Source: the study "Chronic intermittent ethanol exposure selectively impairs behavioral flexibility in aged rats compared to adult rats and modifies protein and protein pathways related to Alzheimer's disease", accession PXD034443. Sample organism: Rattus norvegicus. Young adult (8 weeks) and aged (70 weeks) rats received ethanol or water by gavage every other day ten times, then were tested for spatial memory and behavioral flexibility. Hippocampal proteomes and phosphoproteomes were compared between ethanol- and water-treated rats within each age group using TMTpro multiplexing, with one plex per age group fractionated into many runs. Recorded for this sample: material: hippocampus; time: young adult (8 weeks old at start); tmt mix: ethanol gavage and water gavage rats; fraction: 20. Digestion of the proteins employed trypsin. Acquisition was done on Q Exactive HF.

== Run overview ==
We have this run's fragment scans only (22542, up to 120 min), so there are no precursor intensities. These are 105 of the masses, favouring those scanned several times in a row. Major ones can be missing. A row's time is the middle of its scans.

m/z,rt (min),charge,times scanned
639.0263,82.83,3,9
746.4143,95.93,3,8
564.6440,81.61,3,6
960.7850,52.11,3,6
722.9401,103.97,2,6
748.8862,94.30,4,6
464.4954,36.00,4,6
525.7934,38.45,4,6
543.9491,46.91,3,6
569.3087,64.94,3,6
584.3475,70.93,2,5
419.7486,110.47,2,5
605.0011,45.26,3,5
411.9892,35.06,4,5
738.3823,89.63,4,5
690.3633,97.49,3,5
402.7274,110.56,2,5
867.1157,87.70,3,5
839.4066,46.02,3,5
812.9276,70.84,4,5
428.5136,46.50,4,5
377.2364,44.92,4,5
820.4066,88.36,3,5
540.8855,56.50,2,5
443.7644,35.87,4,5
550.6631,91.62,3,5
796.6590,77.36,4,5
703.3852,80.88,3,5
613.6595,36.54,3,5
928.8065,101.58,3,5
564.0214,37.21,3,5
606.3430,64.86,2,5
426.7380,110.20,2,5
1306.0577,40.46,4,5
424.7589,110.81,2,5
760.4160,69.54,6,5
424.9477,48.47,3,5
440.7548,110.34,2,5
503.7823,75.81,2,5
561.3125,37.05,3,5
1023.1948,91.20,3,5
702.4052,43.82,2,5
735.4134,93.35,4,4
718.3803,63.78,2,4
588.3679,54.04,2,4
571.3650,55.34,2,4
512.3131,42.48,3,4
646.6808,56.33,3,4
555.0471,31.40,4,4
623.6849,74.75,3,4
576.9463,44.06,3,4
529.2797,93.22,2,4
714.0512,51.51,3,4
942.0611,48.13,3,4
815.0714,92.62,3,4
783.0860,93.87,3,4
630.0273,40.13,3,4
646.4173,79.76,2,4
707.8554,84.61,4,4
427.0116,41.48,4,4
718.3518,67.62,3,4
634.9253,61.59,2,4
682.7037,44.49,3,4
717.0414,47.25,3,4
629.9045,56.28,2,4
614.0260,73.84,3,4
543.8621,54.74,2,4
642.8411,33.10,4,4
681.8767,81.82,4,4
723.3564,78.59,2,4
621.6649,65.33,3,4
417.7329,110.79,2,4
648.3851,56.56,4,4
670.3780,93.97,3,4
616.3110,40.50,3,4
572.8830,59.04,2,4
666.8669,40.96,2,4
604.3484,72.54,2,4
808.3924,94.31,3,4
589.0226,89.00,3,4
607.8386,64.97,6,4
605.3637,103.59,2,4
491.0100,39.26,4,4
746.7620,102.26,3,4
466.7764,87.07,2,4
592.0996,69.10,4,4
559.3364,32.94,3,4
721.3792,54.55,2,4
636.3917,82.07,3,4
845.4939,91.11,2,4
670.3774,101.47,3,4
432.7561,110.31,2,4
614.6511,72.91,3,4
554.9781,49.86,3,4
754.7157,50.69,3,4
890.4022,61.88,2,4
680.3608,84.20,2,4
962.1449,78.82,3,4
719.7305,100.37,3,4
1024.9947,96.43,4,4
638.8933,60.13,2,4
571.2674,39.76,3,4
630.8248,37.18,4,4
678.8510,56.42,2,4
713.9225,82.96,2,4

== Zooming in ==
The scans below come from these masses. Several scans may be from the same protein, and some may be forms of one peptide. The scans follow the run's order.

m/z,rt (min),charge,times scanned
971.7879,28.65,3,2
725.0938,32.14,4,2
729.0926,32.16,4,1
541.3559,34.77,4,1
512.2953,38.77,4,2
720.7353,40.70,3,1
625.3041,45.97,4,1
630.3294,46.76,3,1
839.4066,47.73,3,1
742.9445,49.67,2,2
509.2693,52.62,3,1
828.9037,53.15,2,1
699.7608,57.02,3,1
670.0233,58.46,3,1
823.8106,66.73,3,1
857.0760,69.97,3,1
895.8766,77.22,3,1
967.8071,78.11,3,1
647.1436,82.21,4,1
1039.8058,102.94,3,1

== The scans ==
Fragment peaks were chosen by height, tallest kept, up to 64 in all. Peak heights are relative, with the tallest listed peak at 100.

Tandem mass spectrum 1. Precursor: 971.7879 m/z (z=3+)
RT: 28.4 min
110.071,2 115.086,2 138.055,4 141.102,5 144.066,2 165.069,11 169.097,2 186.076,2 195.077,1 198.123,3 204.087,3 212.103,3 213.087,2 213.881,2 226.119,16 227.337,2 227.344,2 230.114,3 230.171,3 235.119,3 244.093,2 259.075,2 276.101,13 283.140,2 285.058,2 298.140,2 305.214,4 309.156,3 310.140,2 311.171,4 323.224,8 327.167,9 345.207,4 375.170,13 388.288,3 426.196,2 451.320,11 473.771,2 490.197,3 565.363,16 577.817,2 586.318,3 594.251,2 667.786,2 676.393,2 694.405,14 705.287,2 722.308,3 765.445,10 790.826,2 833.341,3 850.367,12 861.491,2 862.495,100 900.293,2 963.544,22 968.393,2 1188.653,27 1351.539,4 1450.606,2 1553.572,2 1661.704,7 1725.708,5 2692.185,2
Interpretation: M[Oxidation]QVDQEEPHTEEQQPQTPAENK[TMTpro] [90%]
Assigned peaks:
110.071 immonium H
141.102 int(PA-CO)
169.097 int(PA)
198.123 int(QP-CO)
212.103 b2-CH4SO
226.119 int(QP)
230.114 int(QT)
235.119 int(PH)
244.093 int(DQ)
259.075 b2-NH3
276.101 b2
298.140 int(PAE)
305.214 intact tag
309.156 int(PQT-H2O)
311.171 b3-CH4SO
327.167 int(PQT)
375.170 b3
426.196 b4-CH4SO
451.320 y1
490.197 b4
565.363 y2
586.318 y8-NH3 2+
594.251 int(PHTEE)
676.393 y3-H2O
694.405 y3
722.308 int(PHTEEQ)
765.445 y4
862.495 y5
963.544 y6
1188.653 y8
1661.704 b14-CH4SO
1725.708 b14

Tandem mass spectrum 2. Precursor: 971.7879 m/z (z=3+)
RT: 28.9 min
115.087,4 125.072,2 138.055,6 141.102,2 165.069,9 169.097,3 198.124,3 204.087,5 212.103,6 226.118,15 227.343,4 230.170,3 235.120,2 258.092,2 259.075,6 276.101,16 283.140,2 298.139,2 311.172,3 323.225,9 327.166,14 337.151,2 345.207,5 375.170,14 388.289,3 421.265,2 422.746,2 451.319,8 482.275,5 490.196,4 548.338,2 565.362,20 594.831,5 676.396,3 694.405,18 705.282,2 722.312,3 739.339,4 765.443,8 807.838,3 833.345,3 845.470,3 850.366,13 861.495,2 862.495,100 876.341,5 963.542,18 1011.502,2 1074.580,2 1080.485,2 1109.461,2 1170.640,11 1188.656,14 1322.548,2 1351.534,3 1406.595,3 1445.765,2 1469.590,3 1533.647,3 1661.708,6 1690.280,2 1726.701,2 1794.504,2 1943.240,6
The same precursor as scan 1 and at about the same time. Recurring here: scan 1's b4, y1, y2, y3, y4, y5, y6 and y8.
Interpretation: M[Oxidation]QVDQEEPHTEEQQPQTPAENK[TMTpro] [99%]
Assigned peaks:
141.102 int(PA-CO)
169.097 int(PA)
198.124 int(QP-CO)
212.103 b2-CH4SO
226.118 int(QP)
235.120 int(PH)
258.092 b2-H2O
259.075 b2-NH3
276.101 b2
298.139 int(PAE)
311.172 b3-CH4SO
327.166 int(PQT)
375.170 b3
422.746 y5-H2O 2+
451.319 y1
482.275 y6 2+
490.196 b4
548.338 y2-NH3
565.362 y2
594.831 y8 2+
676.396 y3-H2O
694.405 y3
722.312 int(PHTEEQ)
765.443 y4
845.470 y5-NH3
862.495 y5
876.341 b7
963.542 y6
1074.580 y7-NH3
1170.640 y8-H2O
1188.656 y8
1469.590 b12
1533.647 b13-CH4SO
1661.708 b14-CH4SO

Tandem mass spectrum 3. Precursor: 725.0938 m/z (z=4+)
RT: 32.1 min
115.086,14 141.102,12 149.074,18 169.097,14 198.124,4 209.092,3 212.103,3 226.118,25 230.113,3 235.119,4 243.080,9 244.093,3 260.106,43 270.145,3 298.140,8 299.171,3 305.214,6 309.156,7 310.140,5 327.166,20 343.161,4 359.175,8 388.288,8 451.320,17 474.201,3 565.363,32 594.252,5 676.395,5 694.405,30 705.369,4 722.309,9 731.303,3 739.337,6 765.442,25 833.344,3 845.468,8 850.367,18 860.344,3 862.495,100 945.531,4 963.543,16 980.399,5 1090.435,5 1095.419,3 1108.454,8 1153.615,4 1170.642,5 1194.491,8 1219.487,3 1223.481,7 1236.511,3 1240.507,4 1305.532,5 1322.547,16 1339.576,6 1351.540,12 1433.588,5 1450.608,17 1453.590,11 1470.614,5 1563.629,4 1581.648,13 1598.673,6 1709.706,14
Relative to scan 1, the neutral mass is about 16.00 Da lighter. Recurring here: scan 1's y1, y2, y3, y4, y5 and y6. Moved by the same mass: scan 1's b2 to 260.106, b3 to 359.175, b4 to 474.201, b14 to 1709.706.
Interpretation: MQVDQEEPHTEEQQPQTPAENK[TMTpro] [99%]
Assigned peaks:
141.102 int(PA-CO)
169.097 int(PA)
198.124 int(QP-CO)
212.103 int(QT-H2O)
226.118 int(QP)
230.113 int(QT)
235.119 int(PH)
243.080 b2-NH3
244.093 int(DQ)
260.106 b2
270.145 int(TPA)
298.140 int(PAE)
305.214 intact tag
309.156 int(PQT-H2O)
327.166 int(PQT)
343.161 int(QVD)
359.175 b3
451.320 y1
474.201 b4
565.363 y2
594.252 int(PHTEE)
676.395 y3-H2O
694.405 y3
722.309 int(PHTEEQ)
731.303 b6
765.442 y4
845.468 y5-NH3
860.344 b7
862.495 y5
945.531 y6-H2O
963.543 y6
1170.642 y8-H2O
1453.590 b12
1563.629 b13-H2O
1581.648 b13
1709.706 b14

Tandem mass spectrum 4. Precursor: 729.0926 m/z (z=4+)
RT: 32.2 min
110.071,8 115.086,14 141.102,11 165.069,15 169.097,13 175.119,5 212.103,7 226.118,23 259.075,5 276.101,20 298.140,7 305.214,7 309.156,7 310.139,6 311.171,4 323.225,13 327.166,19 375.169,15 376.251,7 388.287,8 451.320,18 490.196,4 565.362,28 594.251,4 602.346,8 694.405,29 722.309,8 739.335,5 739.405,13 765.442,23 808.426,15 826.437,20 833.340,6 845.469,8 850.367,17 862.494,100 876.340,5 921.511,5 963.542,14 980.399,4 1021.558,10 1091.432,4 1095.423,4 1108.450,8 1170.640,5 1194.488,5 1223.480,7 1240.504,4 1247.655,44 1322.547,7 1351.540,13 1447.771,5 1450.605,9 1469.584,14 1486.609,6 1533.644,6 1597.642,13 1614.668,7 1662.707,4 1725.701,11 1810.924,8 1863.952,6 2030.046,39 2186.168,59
The same neutral mass as scan 1, at another charge, but 4 min later. Shared peaks include that scan's b4, b14, y1, y2, y3, y4, y5 and y6.
Interpretation: M[Oxidation]QVDQEEPHTEEQQPQTPAENK[TMTpro] [99%]
Assigned peaks:
110.071 immonium H
212.103 b2-CH4SO
259.075 b2-NH3
276.101 b2
298.140 int(PAE)
305.214 intact tag
309.156 int(PQT-H2O)
311.171 b3-CH4SO
327.166 int(PQT)
375.169 b3
451.320 y1
490.196 b4
565.362 y2
594.251 int(PHTEE)
694.405 y3
722.309 int(PHTEEQ)
765.442 y4
845.469 y5-NH3
862.494 y5
876.340 b7
963.542 y6
1170.640 y8-H2O
1469.584 b12
1533.644 b13-CH4SO
1597.642 b13
1725.701 b14

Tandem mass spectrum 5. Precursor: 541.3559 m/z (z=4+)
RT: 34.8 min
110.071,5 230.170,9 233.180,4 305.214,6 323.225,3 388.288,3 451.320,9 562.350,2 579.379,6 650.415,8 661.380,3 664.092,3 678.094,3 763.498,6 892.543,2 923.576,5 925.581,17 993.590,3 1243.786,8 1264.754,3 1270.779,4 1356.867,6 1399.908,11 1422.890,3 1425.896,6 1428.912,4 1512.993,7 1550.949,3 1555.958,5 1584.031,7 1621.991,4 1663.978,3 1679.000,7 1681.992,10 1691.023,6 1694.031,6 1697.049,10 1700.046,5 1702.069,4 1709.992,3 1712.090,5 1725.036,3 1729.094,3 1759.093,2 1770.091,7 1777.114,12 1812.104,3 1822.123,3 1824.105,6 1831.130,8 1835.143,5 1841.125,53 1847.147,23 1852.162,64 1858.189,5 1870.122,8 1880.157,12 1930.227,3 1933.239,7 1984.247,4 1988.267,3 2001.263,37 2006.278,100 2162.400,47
Interpretation: [TMTpro]-K[TMTpro]K[TMTpro]TELAQK[TMTpro] [90%]
Assigned peaks:
305.214 intact tag
451.320 y1
562.350 y2-NH3
579.379 y2
650.415 y3
763.498 y4
892.543 y5
993.590 y6
1399.908 b4
1425.896 y7
1512.993 b5
1584.031 b6
1712.090 b7
2162.400 prec

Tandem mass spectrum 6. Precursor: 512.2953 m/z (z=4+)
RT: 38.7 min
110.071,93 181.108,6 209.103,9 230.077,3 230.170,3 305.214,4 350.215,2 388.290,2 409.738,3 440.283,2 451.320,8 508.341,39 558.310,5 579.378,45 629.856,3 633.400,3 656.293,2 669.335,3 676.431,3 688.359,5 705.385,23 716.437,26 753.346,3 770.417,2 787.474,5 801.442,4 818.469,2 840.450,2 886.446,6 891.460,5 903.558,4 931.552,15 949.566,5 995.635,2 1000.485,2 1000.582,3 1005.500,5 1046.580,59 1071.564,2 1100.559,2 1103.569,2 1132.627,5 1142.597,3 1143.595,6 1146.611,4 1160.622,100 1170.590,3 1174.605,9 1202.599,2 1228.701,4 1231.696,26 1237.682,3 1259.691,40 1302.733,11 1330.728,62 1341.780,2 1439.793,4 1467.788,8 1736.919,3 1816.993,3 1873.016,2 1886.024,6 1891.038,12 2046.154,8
Interpretation: [TMTpro]-REDLLN[Deamidated]NVAHAGK[TMTpro] [98%]
Assigned peaks:
110.071 immonium H
181.108 int(AH-CO)
209.103 int(AH)
230.077 int(N[Deamidated]N)
305.214 intact tag
409.738 b4 2+
451.320 y1
508.341 y2
558.310 y8 2+
579.378 y3
688.359 b3-NH3
705.385 b3
716.437 y4
787.474 y5
801.442 b4-NH3
818.469 b4
903.558 a5
931.552 b5
1000.582 y7
1046.580 b6
1132.627 a7
1143.595 b7-NH3
1160.622 b7
1228.701 y9
1231.696 a8
1259.691 b8
1302.733 a9
1330.728 b9
1341.780 y10
1439.793 y11-NH3
1467.788 b10
2046.154 prec

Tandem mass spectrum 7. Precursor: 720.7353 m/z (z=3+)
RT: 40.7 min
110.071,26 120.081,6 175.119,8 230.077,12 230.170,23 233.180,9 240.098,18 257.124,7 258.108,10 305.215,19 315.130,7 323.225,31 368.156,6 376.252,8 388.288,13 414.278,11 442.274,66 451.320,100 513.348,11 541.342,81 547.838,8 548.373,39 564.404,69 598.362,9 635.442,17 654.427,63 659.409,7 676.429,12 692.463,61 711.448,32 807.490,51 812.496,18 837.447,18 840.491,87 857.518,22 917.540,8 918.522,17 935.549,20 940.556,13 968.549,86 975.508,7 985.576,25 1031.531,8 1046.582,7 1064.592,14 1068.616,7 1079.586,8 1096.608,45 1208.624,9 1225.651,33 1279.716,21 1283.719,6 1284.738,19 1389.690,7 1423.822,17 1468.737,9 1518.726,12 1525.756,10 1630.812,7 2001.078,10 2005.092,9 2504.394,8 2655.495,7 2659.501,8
Interpretation: [TMTpro]-HVLGEQQEQDGALK[TMTpro] [99%]
Assigned peaks:
110.071 immonium H
240.098 int(EQ-H2O)
257.124 int(QQ)
258.108 int(EQ)
305.215 intact tag
315.130 int(GEQ)
414.278 a1
442.274 b1
451.320 y1
513.348 a2
541.342 b2
564.404 y2
635.442 y3
654.427 b3
692.463 y4
711.448 b4
807.490 y5
812.496 a5
840.491 b5
917.540 y6-H2O
918.522 y6-NH3
935.549 y6
940.556 a6
968.549 b6
1046.582 y7-H2O
1064.592 y7
1068.616 a7
1079.586 b7-NH3
1096.608 b7
1208.624 b8-NH3
1225.651 b8
1468.737 b10
1525.756 b11

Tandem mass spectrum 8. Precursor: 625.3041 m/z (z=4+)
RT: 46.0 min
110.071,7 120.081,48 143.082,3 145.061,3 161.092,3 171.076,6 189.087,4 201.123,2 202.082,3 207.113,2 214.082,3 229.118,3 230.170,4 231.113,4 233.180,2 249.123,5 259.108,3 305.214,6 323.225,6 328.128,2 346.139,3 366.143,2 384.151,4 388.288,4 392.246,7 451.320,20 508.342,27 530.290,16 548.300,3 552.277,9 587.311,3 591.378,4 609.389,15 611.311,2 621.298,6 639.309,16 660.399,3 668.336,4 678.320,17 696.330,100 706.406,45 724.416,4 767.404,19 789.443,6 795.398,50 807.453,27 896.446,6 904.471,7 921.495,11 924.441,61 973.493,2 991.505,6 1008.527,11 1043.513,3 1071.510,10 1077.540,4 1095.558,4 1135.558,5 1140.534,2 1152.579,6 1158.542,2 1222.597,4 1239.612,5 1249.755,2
Interpretation: [TMTpro]-SC[Carbamidomethyl]SGVEFSTSGSSNT[Dehydrated]DTGK[TMTpro] [70%]; else [TMTpro]-SC[Carbamidomethyl]SGVEFSTSGSSNTD[Dehydrated]TGK[TMTpro] [20%]
Too few site-determining ions to place the modification firmly.
Assigned peaks under the best match:
120.081 immonium F
145.061 int(SG)
161.092 int(ST-CO)
171.076 int(ST-H2O)
189.087 int(ST)
201.123 int(VE-CO)
202.082 int(SN)
229.118 int(VE)
305.214 intact tag
392.246 b1
451.320 y1
508.342 y2
552.277 b2
591.378 y3-H2O
609.389 y3
611.311 a3
621.298 b3-H2O
639.309 b3
668.336 a4
678.320 b4-H2O
696.330 b4
706.406 y4-H2O
724.416 y4
767.404 a5
789.443 y5-H2O
795.398 b5
807.453 y5
896.446 a6
904.471 y6-NH3
921.495 y6
924.441 b6
991.505 y7-NH3
1008.527 y7
1043.513 a7
1071.510 b7
1077.540 y8-H2O
1095.558 y8
1135.558 y9-NH3
1140.534 b8-H2O
1152.579 y9
1158.542 b8
1222.597 y10-NH3
1239.612 y10

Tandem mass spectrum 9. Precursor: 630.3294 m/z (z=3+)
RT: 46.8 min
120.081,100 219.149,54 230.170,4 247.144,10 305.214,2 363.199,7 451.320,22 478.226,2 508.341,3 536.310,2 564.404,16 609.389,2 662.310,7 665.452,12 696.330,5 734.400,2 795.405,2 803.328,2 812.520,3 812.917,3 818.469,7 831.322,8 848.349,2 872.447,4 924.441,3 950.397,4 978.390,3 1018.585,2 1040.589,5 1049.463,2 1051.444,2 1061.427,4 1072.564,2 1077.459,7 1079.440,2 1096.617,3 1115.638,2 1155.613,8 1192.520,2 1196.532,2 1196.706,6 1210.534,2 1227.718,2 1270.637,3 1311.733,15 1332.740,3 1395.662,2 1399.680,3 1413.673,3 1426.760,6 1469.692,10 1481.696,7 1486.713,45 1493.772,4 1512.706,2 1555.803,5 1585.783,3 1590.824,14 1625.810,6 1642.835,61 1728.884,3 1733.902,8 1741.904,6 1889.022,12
Interpretation: FVSEDDRNNFTLK[TMTpro] [99%]
Assigned peaks:
120.081 immonium F
219.149 a2
247.144 b2
305.214 intact tag
451.320 y1
564.404 y2
665.452 y3
812.520 y4
812.917 y11-H2O 2+
1049.463 a9
1077.459 b9
1196.706 y7
1311.733 y8
1426.760 y9
1555.803 y10
1625.810 y11-NH3
1642.835 y11
1741.904 y12

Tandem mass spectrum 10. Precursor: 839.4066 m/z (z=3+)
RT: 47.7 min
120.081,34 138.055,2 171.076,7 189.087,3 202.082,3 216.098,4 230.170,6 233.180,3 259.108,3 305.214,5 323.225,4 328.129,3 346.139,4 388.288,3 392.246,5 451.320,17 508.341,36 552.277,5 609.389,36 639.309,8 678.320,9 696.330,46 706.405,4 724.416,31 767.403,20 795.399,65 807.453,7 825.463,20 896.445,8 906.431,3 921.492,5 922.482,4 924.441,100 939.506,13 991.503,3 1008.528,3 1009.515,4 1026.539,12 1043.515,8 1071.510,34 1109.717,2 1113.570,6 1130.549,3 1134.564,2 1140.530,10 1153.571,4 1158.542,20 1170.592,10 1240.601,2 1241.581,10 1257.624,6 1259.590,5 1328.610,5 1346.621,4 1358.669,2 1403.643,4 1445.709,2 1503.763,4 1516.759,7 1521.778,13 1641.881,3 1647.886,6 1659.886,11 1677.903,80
Interpretation: [TMTpro]-SC[Carbamidomethyl]SGVEFSTSGSSNTDTGK[TMTpro] [99%]
Assigned peaks:
120.081 immonium F
171.076 int(ST-H2O)
189.087 int(ST)
202.082 int(SN)
216.098 int(NT)
305.214 intact tag
392.246 b1
451.320 y1
508.341 y2
552.277 b2
609.389 y3
639.309 b3
678.320 b4-H2O
696.330 b4
706.405 y4-H2O
724.416 y4
767.403 a5
795.399 b5
807.453 y5-H2O
825.463 y5
896.445 a6
906.431 b6-H2O
921.492 y6-H2O
922.482 y6-NH3
924.441 b6
939.506 y6
1008.528 y7-H2O
1009.515 y7-NH3
1026.539 y7
1043.515 a7
1071.510 b7
1113.570 y8
1130.549 a8
1140.530 b8-H2O
1153.571 y9-NH3
1158.542 b8
1170.592 y9
1240.601 y10-NH3
1241.581 b9-H2O
1257.624 y10
1259.590 b9
1328.610 b10-H2O
1346.621 b10
1358.669 y11
1403.643 b11
1445.709 y12

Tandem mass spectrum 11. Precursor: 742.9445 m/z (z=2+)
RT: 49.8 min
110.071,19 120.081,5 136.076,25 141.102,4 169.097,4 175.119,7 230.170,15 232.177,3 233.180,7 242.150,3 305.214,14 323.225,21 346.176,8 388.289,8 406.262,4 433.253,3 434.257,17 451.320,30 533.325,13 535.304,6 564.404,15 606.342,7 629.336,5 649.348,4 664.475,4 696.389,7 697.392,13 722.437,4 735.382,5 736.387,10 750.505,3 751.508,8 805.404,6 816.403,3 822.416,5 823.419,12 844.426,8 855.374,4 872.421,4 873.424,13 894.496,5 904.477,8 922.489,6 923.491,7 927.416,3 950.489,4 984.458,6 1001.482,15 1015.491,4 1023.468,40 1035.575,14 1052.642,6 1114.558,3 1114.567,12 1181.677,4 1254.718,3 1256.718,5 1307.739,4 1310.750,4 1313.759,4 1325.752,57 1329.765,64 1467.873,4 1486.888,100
Interpretation: [TMTpro]-ETAESVLK[TMTpro] [90%]
Assigned peaks:
305.214 intact tag
406.262 a1
434.257 b1
451.320 y1
535.304 b2
564.404 y2
606.342 b3
735.382 b4
750.505 y4
822.416 b5

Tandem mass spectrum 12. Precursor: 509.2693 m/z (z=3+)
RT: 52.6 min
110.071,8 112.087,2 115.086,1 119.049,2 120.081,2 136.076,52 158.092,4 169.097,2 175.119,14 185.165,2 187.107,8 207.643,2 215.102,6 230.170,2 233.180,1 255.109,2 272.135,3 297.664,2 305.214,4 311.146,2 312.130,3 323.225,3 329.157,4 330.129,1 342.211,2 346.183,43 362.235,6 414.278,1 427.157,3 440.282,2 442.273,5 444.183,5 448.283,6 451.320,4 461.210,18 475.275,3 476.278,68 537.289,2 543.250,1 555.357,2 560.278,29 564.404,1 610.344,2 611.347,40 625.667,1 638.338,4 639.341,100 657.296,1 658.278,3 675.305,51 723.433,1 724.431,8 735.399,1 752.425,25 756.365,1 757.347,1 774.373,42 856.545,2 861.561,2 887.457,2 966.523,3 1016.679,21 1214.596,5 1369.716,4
Interpretation: [TMTpro]-GNYLVDVDGNR [99%]
Assigned peaks:
112.087 immonium R-NH3
136.076 immonium Y
158.092 y1-NH3
175.119 y1
187.107 int(VD-CO)
215.102 int(VD)
272.135 y2-NH3
305.214 intact tag
329.157 y3-NH3
330.129 int(DVD)
346.183 y3
362.235 b1
444.183 y4-NH3
448.283 a2
461.210 y4
476.278 b2
543.250 y5-NH3
560.278 y5
611.347 a3
639.341 b3
657.296 y6-H2O
658.278 y6-NH3
675.305 y6
724.431 a4
735.399 b4-NH3
752.425 b4
756.365 y7-H2O
757.347 y7-NH3
774.373 y7
887.457 y8
966.523 b6

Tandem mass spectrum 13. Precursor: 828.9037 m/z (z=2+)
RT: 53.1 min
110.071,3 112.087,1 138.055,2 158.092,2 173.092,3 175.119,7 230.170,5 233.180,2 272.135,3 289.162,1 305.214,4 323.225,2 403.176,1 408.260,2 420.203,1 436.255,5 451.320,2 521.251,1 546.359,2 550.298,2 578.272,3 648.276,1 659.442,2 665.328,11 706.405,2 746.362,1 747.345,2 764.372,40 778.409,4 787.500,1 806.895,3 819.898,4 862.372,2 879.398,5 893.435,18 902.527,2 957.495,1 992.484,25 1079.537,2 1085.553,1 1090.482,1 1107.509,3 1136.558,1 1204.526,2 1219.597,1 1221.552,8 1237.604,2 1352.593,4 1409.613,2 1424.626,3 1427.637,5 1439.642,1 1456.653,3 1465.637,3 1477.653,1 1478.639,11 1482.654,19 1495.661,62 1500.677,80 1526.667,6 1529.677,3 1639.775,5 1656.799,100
Interpretation: [TMTpro]-MNDIDVSGTMNR [99%]
Assigned peaks:
112.087 immonium R-NH3
158.092 y1-NH3
175.119 y1
272.135 y2-NH3
289.162 y2
305.214 intact tag
403.176 y3-NH3
408.260 a1
420.203 y3
436.255 b1
521.251 y4
550.298 b2
578.272 y5
648.276 y6-NH3
665.328 b3
746.362 y7-H2O
747.345 y7-NH3
764.372 y7
778.409 b4
819.898 prec-H2O 2+
862.372 y8-NH3
879.398 y8
893.435 b5
992.484 y9
1079.537 b7
1090.482 y10-NH3
1107.509 y10
1136.558 b8
1204.526 y11-NH3
1219.597 b9-H2O
1221.552 y11
1237.604 b9
1656.799 prec

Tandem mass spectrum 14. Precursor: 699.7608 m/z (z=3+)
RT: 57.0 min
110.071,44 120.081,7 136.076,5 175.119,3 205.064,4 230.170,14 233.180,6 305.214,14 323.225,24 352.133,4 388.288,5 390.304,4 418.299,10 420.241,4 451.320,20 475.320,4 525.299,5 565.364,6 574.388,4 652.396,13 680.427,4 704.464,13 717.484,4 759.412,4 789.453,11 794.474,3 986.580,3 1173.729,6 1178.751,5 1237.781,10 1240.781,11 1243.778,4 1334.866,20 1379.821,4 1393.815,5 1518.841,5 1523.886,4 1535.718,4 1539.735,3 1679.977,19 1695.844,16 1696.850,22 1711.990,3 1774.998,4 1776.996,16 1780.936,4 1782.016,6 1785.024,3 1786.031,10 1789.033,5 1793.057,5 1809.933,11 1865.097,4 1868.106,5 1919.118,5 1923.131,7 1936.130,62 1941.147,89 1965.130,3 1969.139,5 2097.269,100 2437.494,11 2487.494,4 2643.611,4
Interpretation: [TMTpro]-IGVGYTQTLRPGVK[TMTpro] [80%]
Assigned peaks:
136.076 immonium Y
305.214 intact tag
390.304 a1
418.299 b1
451.320 y1
475.320 b2
574.388 b3
704.464 y4
794.474 b5
1393.815 b10
1523.886 y11
1679.977 y13
2097.269 prec

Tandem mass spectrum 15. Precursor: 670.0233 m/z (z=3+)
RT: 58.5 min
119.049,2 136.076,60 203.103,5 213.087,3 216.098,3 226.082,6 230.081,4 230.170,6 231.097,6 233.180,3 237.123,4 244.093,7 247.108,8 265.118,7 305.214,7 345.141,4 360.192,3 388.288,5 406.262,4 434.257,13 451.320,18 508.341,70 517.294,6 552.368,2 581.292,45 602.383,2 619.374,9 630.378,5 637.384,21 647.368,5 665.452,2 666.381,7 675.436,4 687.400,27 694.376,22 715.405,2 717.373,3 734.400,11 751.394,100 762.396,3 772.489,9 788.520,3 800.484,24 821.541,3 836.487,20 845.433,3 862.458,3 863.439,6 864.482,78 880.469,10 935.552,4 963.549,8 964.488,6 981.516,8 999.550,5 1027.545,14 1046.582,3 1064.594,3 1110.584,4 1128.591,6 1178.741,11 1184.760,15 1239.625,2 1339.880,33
Interpretation: [TMTpro]-EM[Oxidation]LGLYTENEGK[TMTpro] [99%]
Assigned peaks:
136.076 immonium Y
203.103 int(TE-CO)
213.087 int(TE-H2O)
216.098 int(EN-CO)
226.082 int(EN-H2O)
231.097 int(TE)
237.123 int(YT-CO)
244.093 int(EN)
247.108 int(YT-H2O)
265.118 int(YT)
305.214 intact tag
345.141 int(TEN)
406.262 a1
434.257 b1
451.320 y1
508.341 y2
517.294 b2-CH4SO
581.292 b2
619.374 y3-H2O
630.378 b3-CH4SO
637.384 y3
666.381 a3
687.400 b4-CH4SO
694.376 b3
734.400 y4-NH3
751.394 b4
800.484 b5-CH4SO
836.487 a5
862.458 y5-H2O
863.439 y5-NH3
864.482 b5
880.469 y5
963.549 b6-CH4SO
964.488 y6-NH3
981.516 y6
999.550 a6
1027.545 b6
1064.594 b7-CH4SO
1110.584 b7-H2O
1128.591 b7
1239.625 b8-H2O

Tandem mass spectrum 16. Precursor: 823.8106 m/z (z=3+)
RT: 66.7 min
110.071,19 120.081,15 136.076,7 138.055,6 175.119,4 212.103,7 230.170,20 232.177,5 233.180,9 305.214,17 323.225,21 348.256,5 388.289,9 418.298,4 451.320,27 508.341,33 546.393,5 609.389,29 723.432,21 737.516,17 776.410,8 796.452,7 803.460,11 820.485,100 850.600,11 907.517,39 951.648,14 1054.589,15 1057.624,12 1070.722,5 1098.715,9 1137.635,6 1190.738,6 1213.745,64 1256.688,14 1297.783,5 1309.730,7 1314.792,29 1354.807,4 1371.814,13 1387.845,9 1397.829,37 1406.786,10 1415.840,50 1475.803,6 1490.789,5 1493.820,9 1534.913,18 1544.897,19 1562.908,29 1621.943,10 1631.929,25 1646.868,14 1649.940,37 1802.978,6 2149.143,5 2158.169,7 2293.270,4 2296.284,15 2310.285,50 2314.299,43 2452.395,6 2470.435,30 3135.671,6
Interpretation: [TMTpro]-K[TMTpro]LTFDTTFSPNTGK[TMTpro] [99%]
Assigned peaks:
120.081 immonium F
212.103 int(PN)
305.214 intact tag
451.320 y1
508.341 y2
609.389 y3
723.432 y4
737.516 b1
803.460 y5-NH3
820.485 y5
850.600 b2
907.517 y6
951.648 b3
1054.589 y7
1070.722 a4
1098.715 b4
1213.745 b5
1256.688 y9
1314.792 b6
1387.845 a7
1397.829 b7-H2O
1415.840 b7
1534.913 a8
1544.897 b8-H2O
1562.908 b8
1621.943 a9
1631.929 b9-H2O
1649.940 b9

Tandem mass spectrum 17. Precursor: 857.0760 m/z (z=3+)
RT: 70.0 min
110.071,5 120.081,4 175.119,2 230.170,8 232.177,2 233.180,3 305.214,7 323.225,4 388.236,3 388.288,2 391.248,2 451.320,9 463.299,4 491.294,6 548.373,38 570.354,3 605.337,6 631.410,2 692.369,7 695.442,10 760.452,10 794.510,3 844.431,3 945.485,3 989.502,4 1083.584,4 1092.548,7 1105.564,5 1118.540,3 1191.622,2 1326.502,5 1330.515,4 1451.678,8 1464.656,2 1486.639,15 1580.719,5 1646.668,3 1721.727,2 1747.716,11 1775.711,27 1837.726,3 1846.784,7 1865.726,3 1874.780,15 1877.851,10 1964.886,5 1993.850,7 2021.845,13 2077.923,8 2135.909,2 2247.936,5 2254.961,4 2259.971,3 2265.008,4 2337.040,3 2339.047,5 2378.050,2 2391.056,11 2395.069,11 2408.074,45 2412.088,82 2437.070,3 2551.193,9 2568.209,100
Interpretation: [TMTpro]-WNSPAEEGSSDC[Carbamidomethyl]EVFPK[TMTpro], carrying a sodium ion in place of a proton (+21.982 Da) at an undetermined site [90%]
Assigned peaks:
120.081 immonium F
305.214 intact tag
451.320 y1
463.299 a1
491.294 b1
548.373 y2
605.337 b2
692.369 b3
695.442 y3
794.510 y4
989.502 b6
1083.584 y6
1118.540 b7
1451.678 y10
1486.639 b11
1580.719 y11
1646.668 b12
1747.716 a13
1775.711 b13
1846.784 a14
1874.780 b14
1877.851 y14
1964.886 y15
1993.850 a15
2021.845 b15

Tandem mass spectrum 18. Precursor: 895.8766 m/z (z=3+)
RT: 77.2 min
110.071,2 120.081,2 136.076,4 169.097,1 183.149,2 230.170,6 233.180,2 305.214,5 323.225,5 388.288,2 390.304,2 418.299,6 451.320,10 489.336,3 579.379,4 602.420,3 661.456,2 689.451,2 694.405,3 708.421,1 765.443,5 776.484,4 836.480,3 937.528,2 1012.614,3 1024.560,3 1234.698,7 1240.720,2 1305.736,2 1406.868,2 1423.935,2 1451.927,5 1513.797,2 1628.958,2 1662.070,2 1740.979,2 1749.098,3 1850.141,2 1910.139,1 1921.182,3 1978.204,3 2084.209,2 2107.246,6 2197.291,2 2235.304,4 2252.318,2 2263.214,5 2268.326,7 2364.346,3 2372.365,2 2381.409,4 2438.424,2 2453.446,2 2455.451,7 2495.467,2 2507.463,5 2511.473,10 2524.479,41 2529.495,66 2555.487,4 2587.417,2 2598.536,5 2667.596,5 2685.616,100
Interpretation: [TMTpro]-LALSSPR[Dimethyl]PILAPLSTAGEQK[TMTpro] [80%]
Assigned peaks:
305.214 intact tag
390.304 a1
418.299 b1
451.320 y1
489.336 b2
579.379 y2
602.420 b3
661.456 a4
689.451 b4
708.421 y3
765.443 y4
776.484 b5
836.480 y5
937.528 y6
1024.560 y7
1234.698 y9
1305.736 y10
1423.935 a11
1451.927 b11
1628.958 y13
1662.070 b13
1749.098 b14
1850.141 b15
1910.139 y15
1921.182 b16
1978.204 b17
2084.209 y17
2107.246 b18
2197.291 y18
2235.304 b19
2268.326 y19
2685.616 prec

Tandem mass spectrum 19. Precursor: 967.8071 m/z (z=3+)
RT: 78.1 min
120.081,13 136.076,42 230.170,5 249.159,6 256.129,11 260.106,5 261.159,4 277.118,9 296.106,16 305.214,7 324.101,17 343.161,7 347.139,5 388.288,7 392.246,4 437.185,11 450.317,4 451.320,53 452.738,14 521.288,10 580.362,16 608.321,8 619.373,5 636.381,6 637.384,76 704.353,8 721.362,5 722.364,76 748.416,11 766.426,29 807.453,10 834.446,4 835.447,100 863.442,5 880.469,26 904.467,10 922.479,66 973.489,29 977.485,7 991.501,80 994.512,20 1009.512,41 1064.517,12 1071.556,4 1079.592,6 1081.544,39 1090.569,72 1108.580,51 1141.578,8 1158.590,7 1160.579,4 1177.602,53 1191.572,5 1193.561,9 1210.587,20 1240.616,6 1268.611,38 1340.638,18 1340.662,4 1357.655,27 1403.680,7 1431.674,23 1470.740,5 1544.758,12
Interpretation: [TMTpro]-SESNLSSVC[Carbamidomethyl]YIFESNNEGEK[TMTpro] [99%]
Assigned peaks:
120.081 immonium F
136.076 immonium Y
260.106 int(VC[Carbamidomethyl])
261.159 int(IF)
277.118 int(FE)
296.106 int(C[Carbamidomethyl]Y-CO)
305.214 intact tag
324.101 int(C[Carbamidomethyl]Y)
347.139 int(SVC[Carbamidomethyl])
392.246 b1
437.185 int(C[Carbamidomethyl]YI)
451.320 y1
521.288 b2
580.362 y2
608.321 b3
619.373 y3-H2O
637.384 y3
704.353 b4-H2O
722.364 b4
748.416 y4-H2O
766.426 y4
807.453 a5
835.447 b5
863.442 y5-NH3
880.469 y5
904.467 b6-H2O
922.479 b6
977.485 y6-NH3
991.501 b7-H2O
994.512 y6
1009.512 b7
1064.517 y7-NH3
1081.544 y7
1090.569 b8-H2O
1108.580 b8
1193.561 y8-NH3
1210.587 y8
1240.616 a9
1268.611 b9
1340.638 y9-NH3
1357.655 y9
1403.680 a10
1431.674 b10
1470.740 y10
1544.758 b11

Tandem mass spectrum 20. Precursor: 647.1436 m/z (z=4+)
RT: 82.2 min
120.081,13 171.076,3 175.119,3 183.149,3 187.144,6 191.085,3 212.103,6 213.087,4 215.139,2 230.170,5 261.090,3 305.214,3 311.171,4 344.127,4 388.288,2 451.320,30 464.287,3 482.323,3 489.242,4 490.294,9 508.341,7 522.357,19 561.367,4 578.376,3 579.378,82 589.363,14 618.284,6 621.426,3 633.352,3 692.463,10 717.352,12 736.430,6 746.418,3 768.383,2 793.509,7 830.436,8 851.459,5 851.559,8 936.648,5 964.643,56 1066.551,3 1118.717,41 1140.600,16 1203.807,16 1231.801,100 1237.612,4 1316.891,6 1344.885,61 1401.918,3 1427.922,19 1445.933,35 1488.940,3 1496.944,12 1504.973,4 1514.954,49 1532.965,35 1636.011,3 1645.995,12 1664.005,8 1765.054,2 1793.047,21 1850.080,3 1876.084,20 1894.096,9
Interpretation: [TMTpro]-NK[TMTpro]LPGLITSMETIGAK[TMTpro] [99%]
Assigned peaks:
187.144 int(IT-CO)
215.139 int(IT)
261.090 int(ME)
305.214 intact tag
451.320 y1
522.357 y2
561.367 y3-H2O
579.378 y3
692.463 y4
793.509 y5
851.559 b2
936.648 a3
964.643 b3
1118.717 b5
1203.807 a6
1231.801 b6
1316.891 a7
1344.885 b7
1427.922 b8-H2O
1445.933 b8
1504.973 a9
1514.954 b9-H2O
1532.965 b9
1636.011 a10
1645.995 b10-H2O
1664.005 b10
1765.054 a11
1793.047 b11
1876.084 b12-H2O
1894.096 b12

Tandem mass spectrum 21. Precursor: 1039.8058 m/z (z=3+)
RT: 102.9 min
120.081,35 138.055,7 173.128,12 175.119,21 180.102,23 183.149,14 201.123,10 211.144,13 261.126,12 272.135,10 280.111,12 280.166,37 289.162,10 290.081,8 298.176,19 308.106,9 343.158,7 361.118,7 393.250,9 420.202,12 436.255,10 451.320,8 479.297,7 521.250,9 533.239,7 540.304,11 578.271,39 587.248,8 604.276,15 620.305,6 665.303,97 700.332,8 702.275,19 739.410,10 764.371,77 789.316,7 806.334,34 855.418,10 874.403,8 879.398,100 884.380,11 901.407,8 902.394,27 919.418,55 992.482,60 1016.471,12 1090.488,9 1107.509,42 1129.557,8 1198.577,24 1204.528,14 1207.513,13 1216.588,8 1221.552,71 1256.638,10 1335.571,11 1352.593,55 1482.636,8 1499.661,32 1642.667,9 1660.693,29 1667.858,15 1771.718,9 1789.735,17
Compared with scan 13, this peptide measures about 1460.60 Da heavier. Shared peaks include scan 13's y3, y4, y5, y7, y8, y9, y10 and y11.
Interpretation: LM[Oxidation]SANASDLPLSIEC[Carbamidomethyl]FMNDIDVSGTMNR [99%]
Assigned peaks:
120.081 immonium F
173.128 int(LS-CO)
175.119 y1
183.149 int(LP-CO)
201.123 int(LS)
211.144 int(LP)
261.126 b2
272.135 y2-NH3
280.111 int(C[Carbamidomethyl]F-CO)
280.166 int(PLS-H2O)
289.162 y2
290.081 int(EC[Carbamidomethyl])
298.176 int(PLS)
308.106 int(C[Carbamidomethyl]F)
361.118 int(MND)
420.202 y3
521.250 y4
533.239 b5
540.304 int(PLSIE)
578.271 y5
587.248 b6-NH3
604.276 b6
665.303 y6
700.332 int(PLSIEC[Carbamidomethyl])
764.371 y7
806.334 b8
855.418 b9-CH4SO
879.398 y8
901.407 b9-H2O
902.394 b9-NH3
919.418 b9
992.482 y9
1016.471 b10
1090.488 y10-NH3
1107.509 y10
1129.557 b11
1198.577 b12-H2O
1204.528 y11-NH3
1216.588 b12
1221.552 y11
1335.571 y12-NH3
1352.593 y12
1482.636 y13-NH3
1499.661 y13
1642.667 y14-NH3
1771.718 y15-NH3

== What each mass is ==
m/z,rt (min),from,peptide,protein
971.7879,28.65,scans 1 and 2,M[Oxidation]QVDQEEPHTEEQQPQTPAENK[TMTpro],Hspa4
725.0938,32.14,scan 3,MQVDQEEPHTEEQQPQTPAENK[TMTpro],Hspa4
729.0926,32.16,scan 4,M[Oxidation]QVDQEEPHTEEQQPQTPAENK[TMTpro],Hspa4
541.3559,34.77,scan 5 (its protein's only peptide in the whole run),[TMTpro]-K[TMTpro]K[TMTpro]TELAQK[TMTpro],Ist1 (rests on one peptide)
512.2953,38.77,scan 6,[TMTpro]-REDLLN[Deamidated]NVAHAGK[TMTpro],Abat
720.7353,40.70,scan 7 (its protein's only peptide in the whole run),[TMTpro]-HVLGEQQEQDGALK[TMTpro],Ahsp (rests on one peptide)
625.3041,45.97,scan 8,[TMTpro]-SC[Carbamidomethyl]SGVEFSTSGSSNT[Dehydrated]DTGK[TMTpro] (site uncertain),Vdac2
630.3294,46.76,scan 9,FVSEDDRNNFTLK[TMTpro],Hspa4
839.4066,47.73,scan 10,[TMTpro]-SC[Carbamidomethyl]SGVEFSTSGSSNTDTGK[TMTpro],Vdac2
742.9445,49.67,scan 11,[TMTpro]-ETAESVLK[TMTpro],Hspa4
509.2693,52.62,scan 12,[TMTpro]-GNYLVDVDGNR,Abat
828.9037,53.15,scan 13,[TMTpro]-MNDIDVSGTMNR,Hspa4
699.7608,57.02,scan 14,[TMTpro]-IGVGYTQTLRPGVK[TMTpro] (uncertain),"Vdac2, if the peptide is right"
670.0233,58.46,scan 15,[TMTpro]-EM[Oxidation]LGLYTENEGK[TMTpro],Hspa4
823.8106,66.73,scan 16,[TMTpro]-K[TMTpro]LTFDTTFSPNTGK[TMTpro],Vdac2
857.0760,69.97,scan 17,[TMTpro]-WNSPAEEGSSDC[Carbamidomethyl]EVFPK[TMTpro] + a sodium ion in place of a proton (+21.982 Da) (site open),Hspa4
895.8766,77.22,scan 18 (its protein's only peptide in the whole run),[TMTpro]-LALSSPR[Dimethyl]PILAPLSTAGEQK[TMTpro] (uncertain),"Inpp5j, if the peptide is right (rests on one peptide)"
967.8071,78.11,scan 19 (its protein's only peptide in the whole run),[TMTpro]-SESNLSSVC[Carbamidomethyl]YIFESNNEGEK[TMTpro],Appl1 (rests on one peptide)
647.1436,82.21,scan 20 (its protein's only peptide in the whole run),[TMTpro]-NK[TMTpro]LPGLITSMETIGAK[TMTpro],Exoc7 (rests on one peptide)
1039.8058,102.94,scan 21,LM[Oxidation]SANASDLPLSIEC[Carbamidomethyl]FMNDIDVSGTMNR,Hspa4

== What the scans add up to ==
- Scans 1, 2, 3, 4, 9, 11, 13, 15, 17 and 21: 7 peptides of Heat shock 70 kDa protein 4 (Hspa4, O88600). These scans cover residues 127-134, 276-303, 406-422, 522-543, 592-603 and 639-651 of its 840 residues.
- Scans 6 and 12: 2 peptides of 4-aminobutyrate aminotransferase, mitochondrial (Abat, P50554). These scans cover residues 82-92 and 401-413 of its 500 residues.
- Scans 8, 10 and 16: 2 peptides of Non-selective voltage-gated ion channel VDAC2 (Vdac2, P81155). These scans cover residues 47-65 and 108-121 of its 295 residues. Scan 14 may belong here too.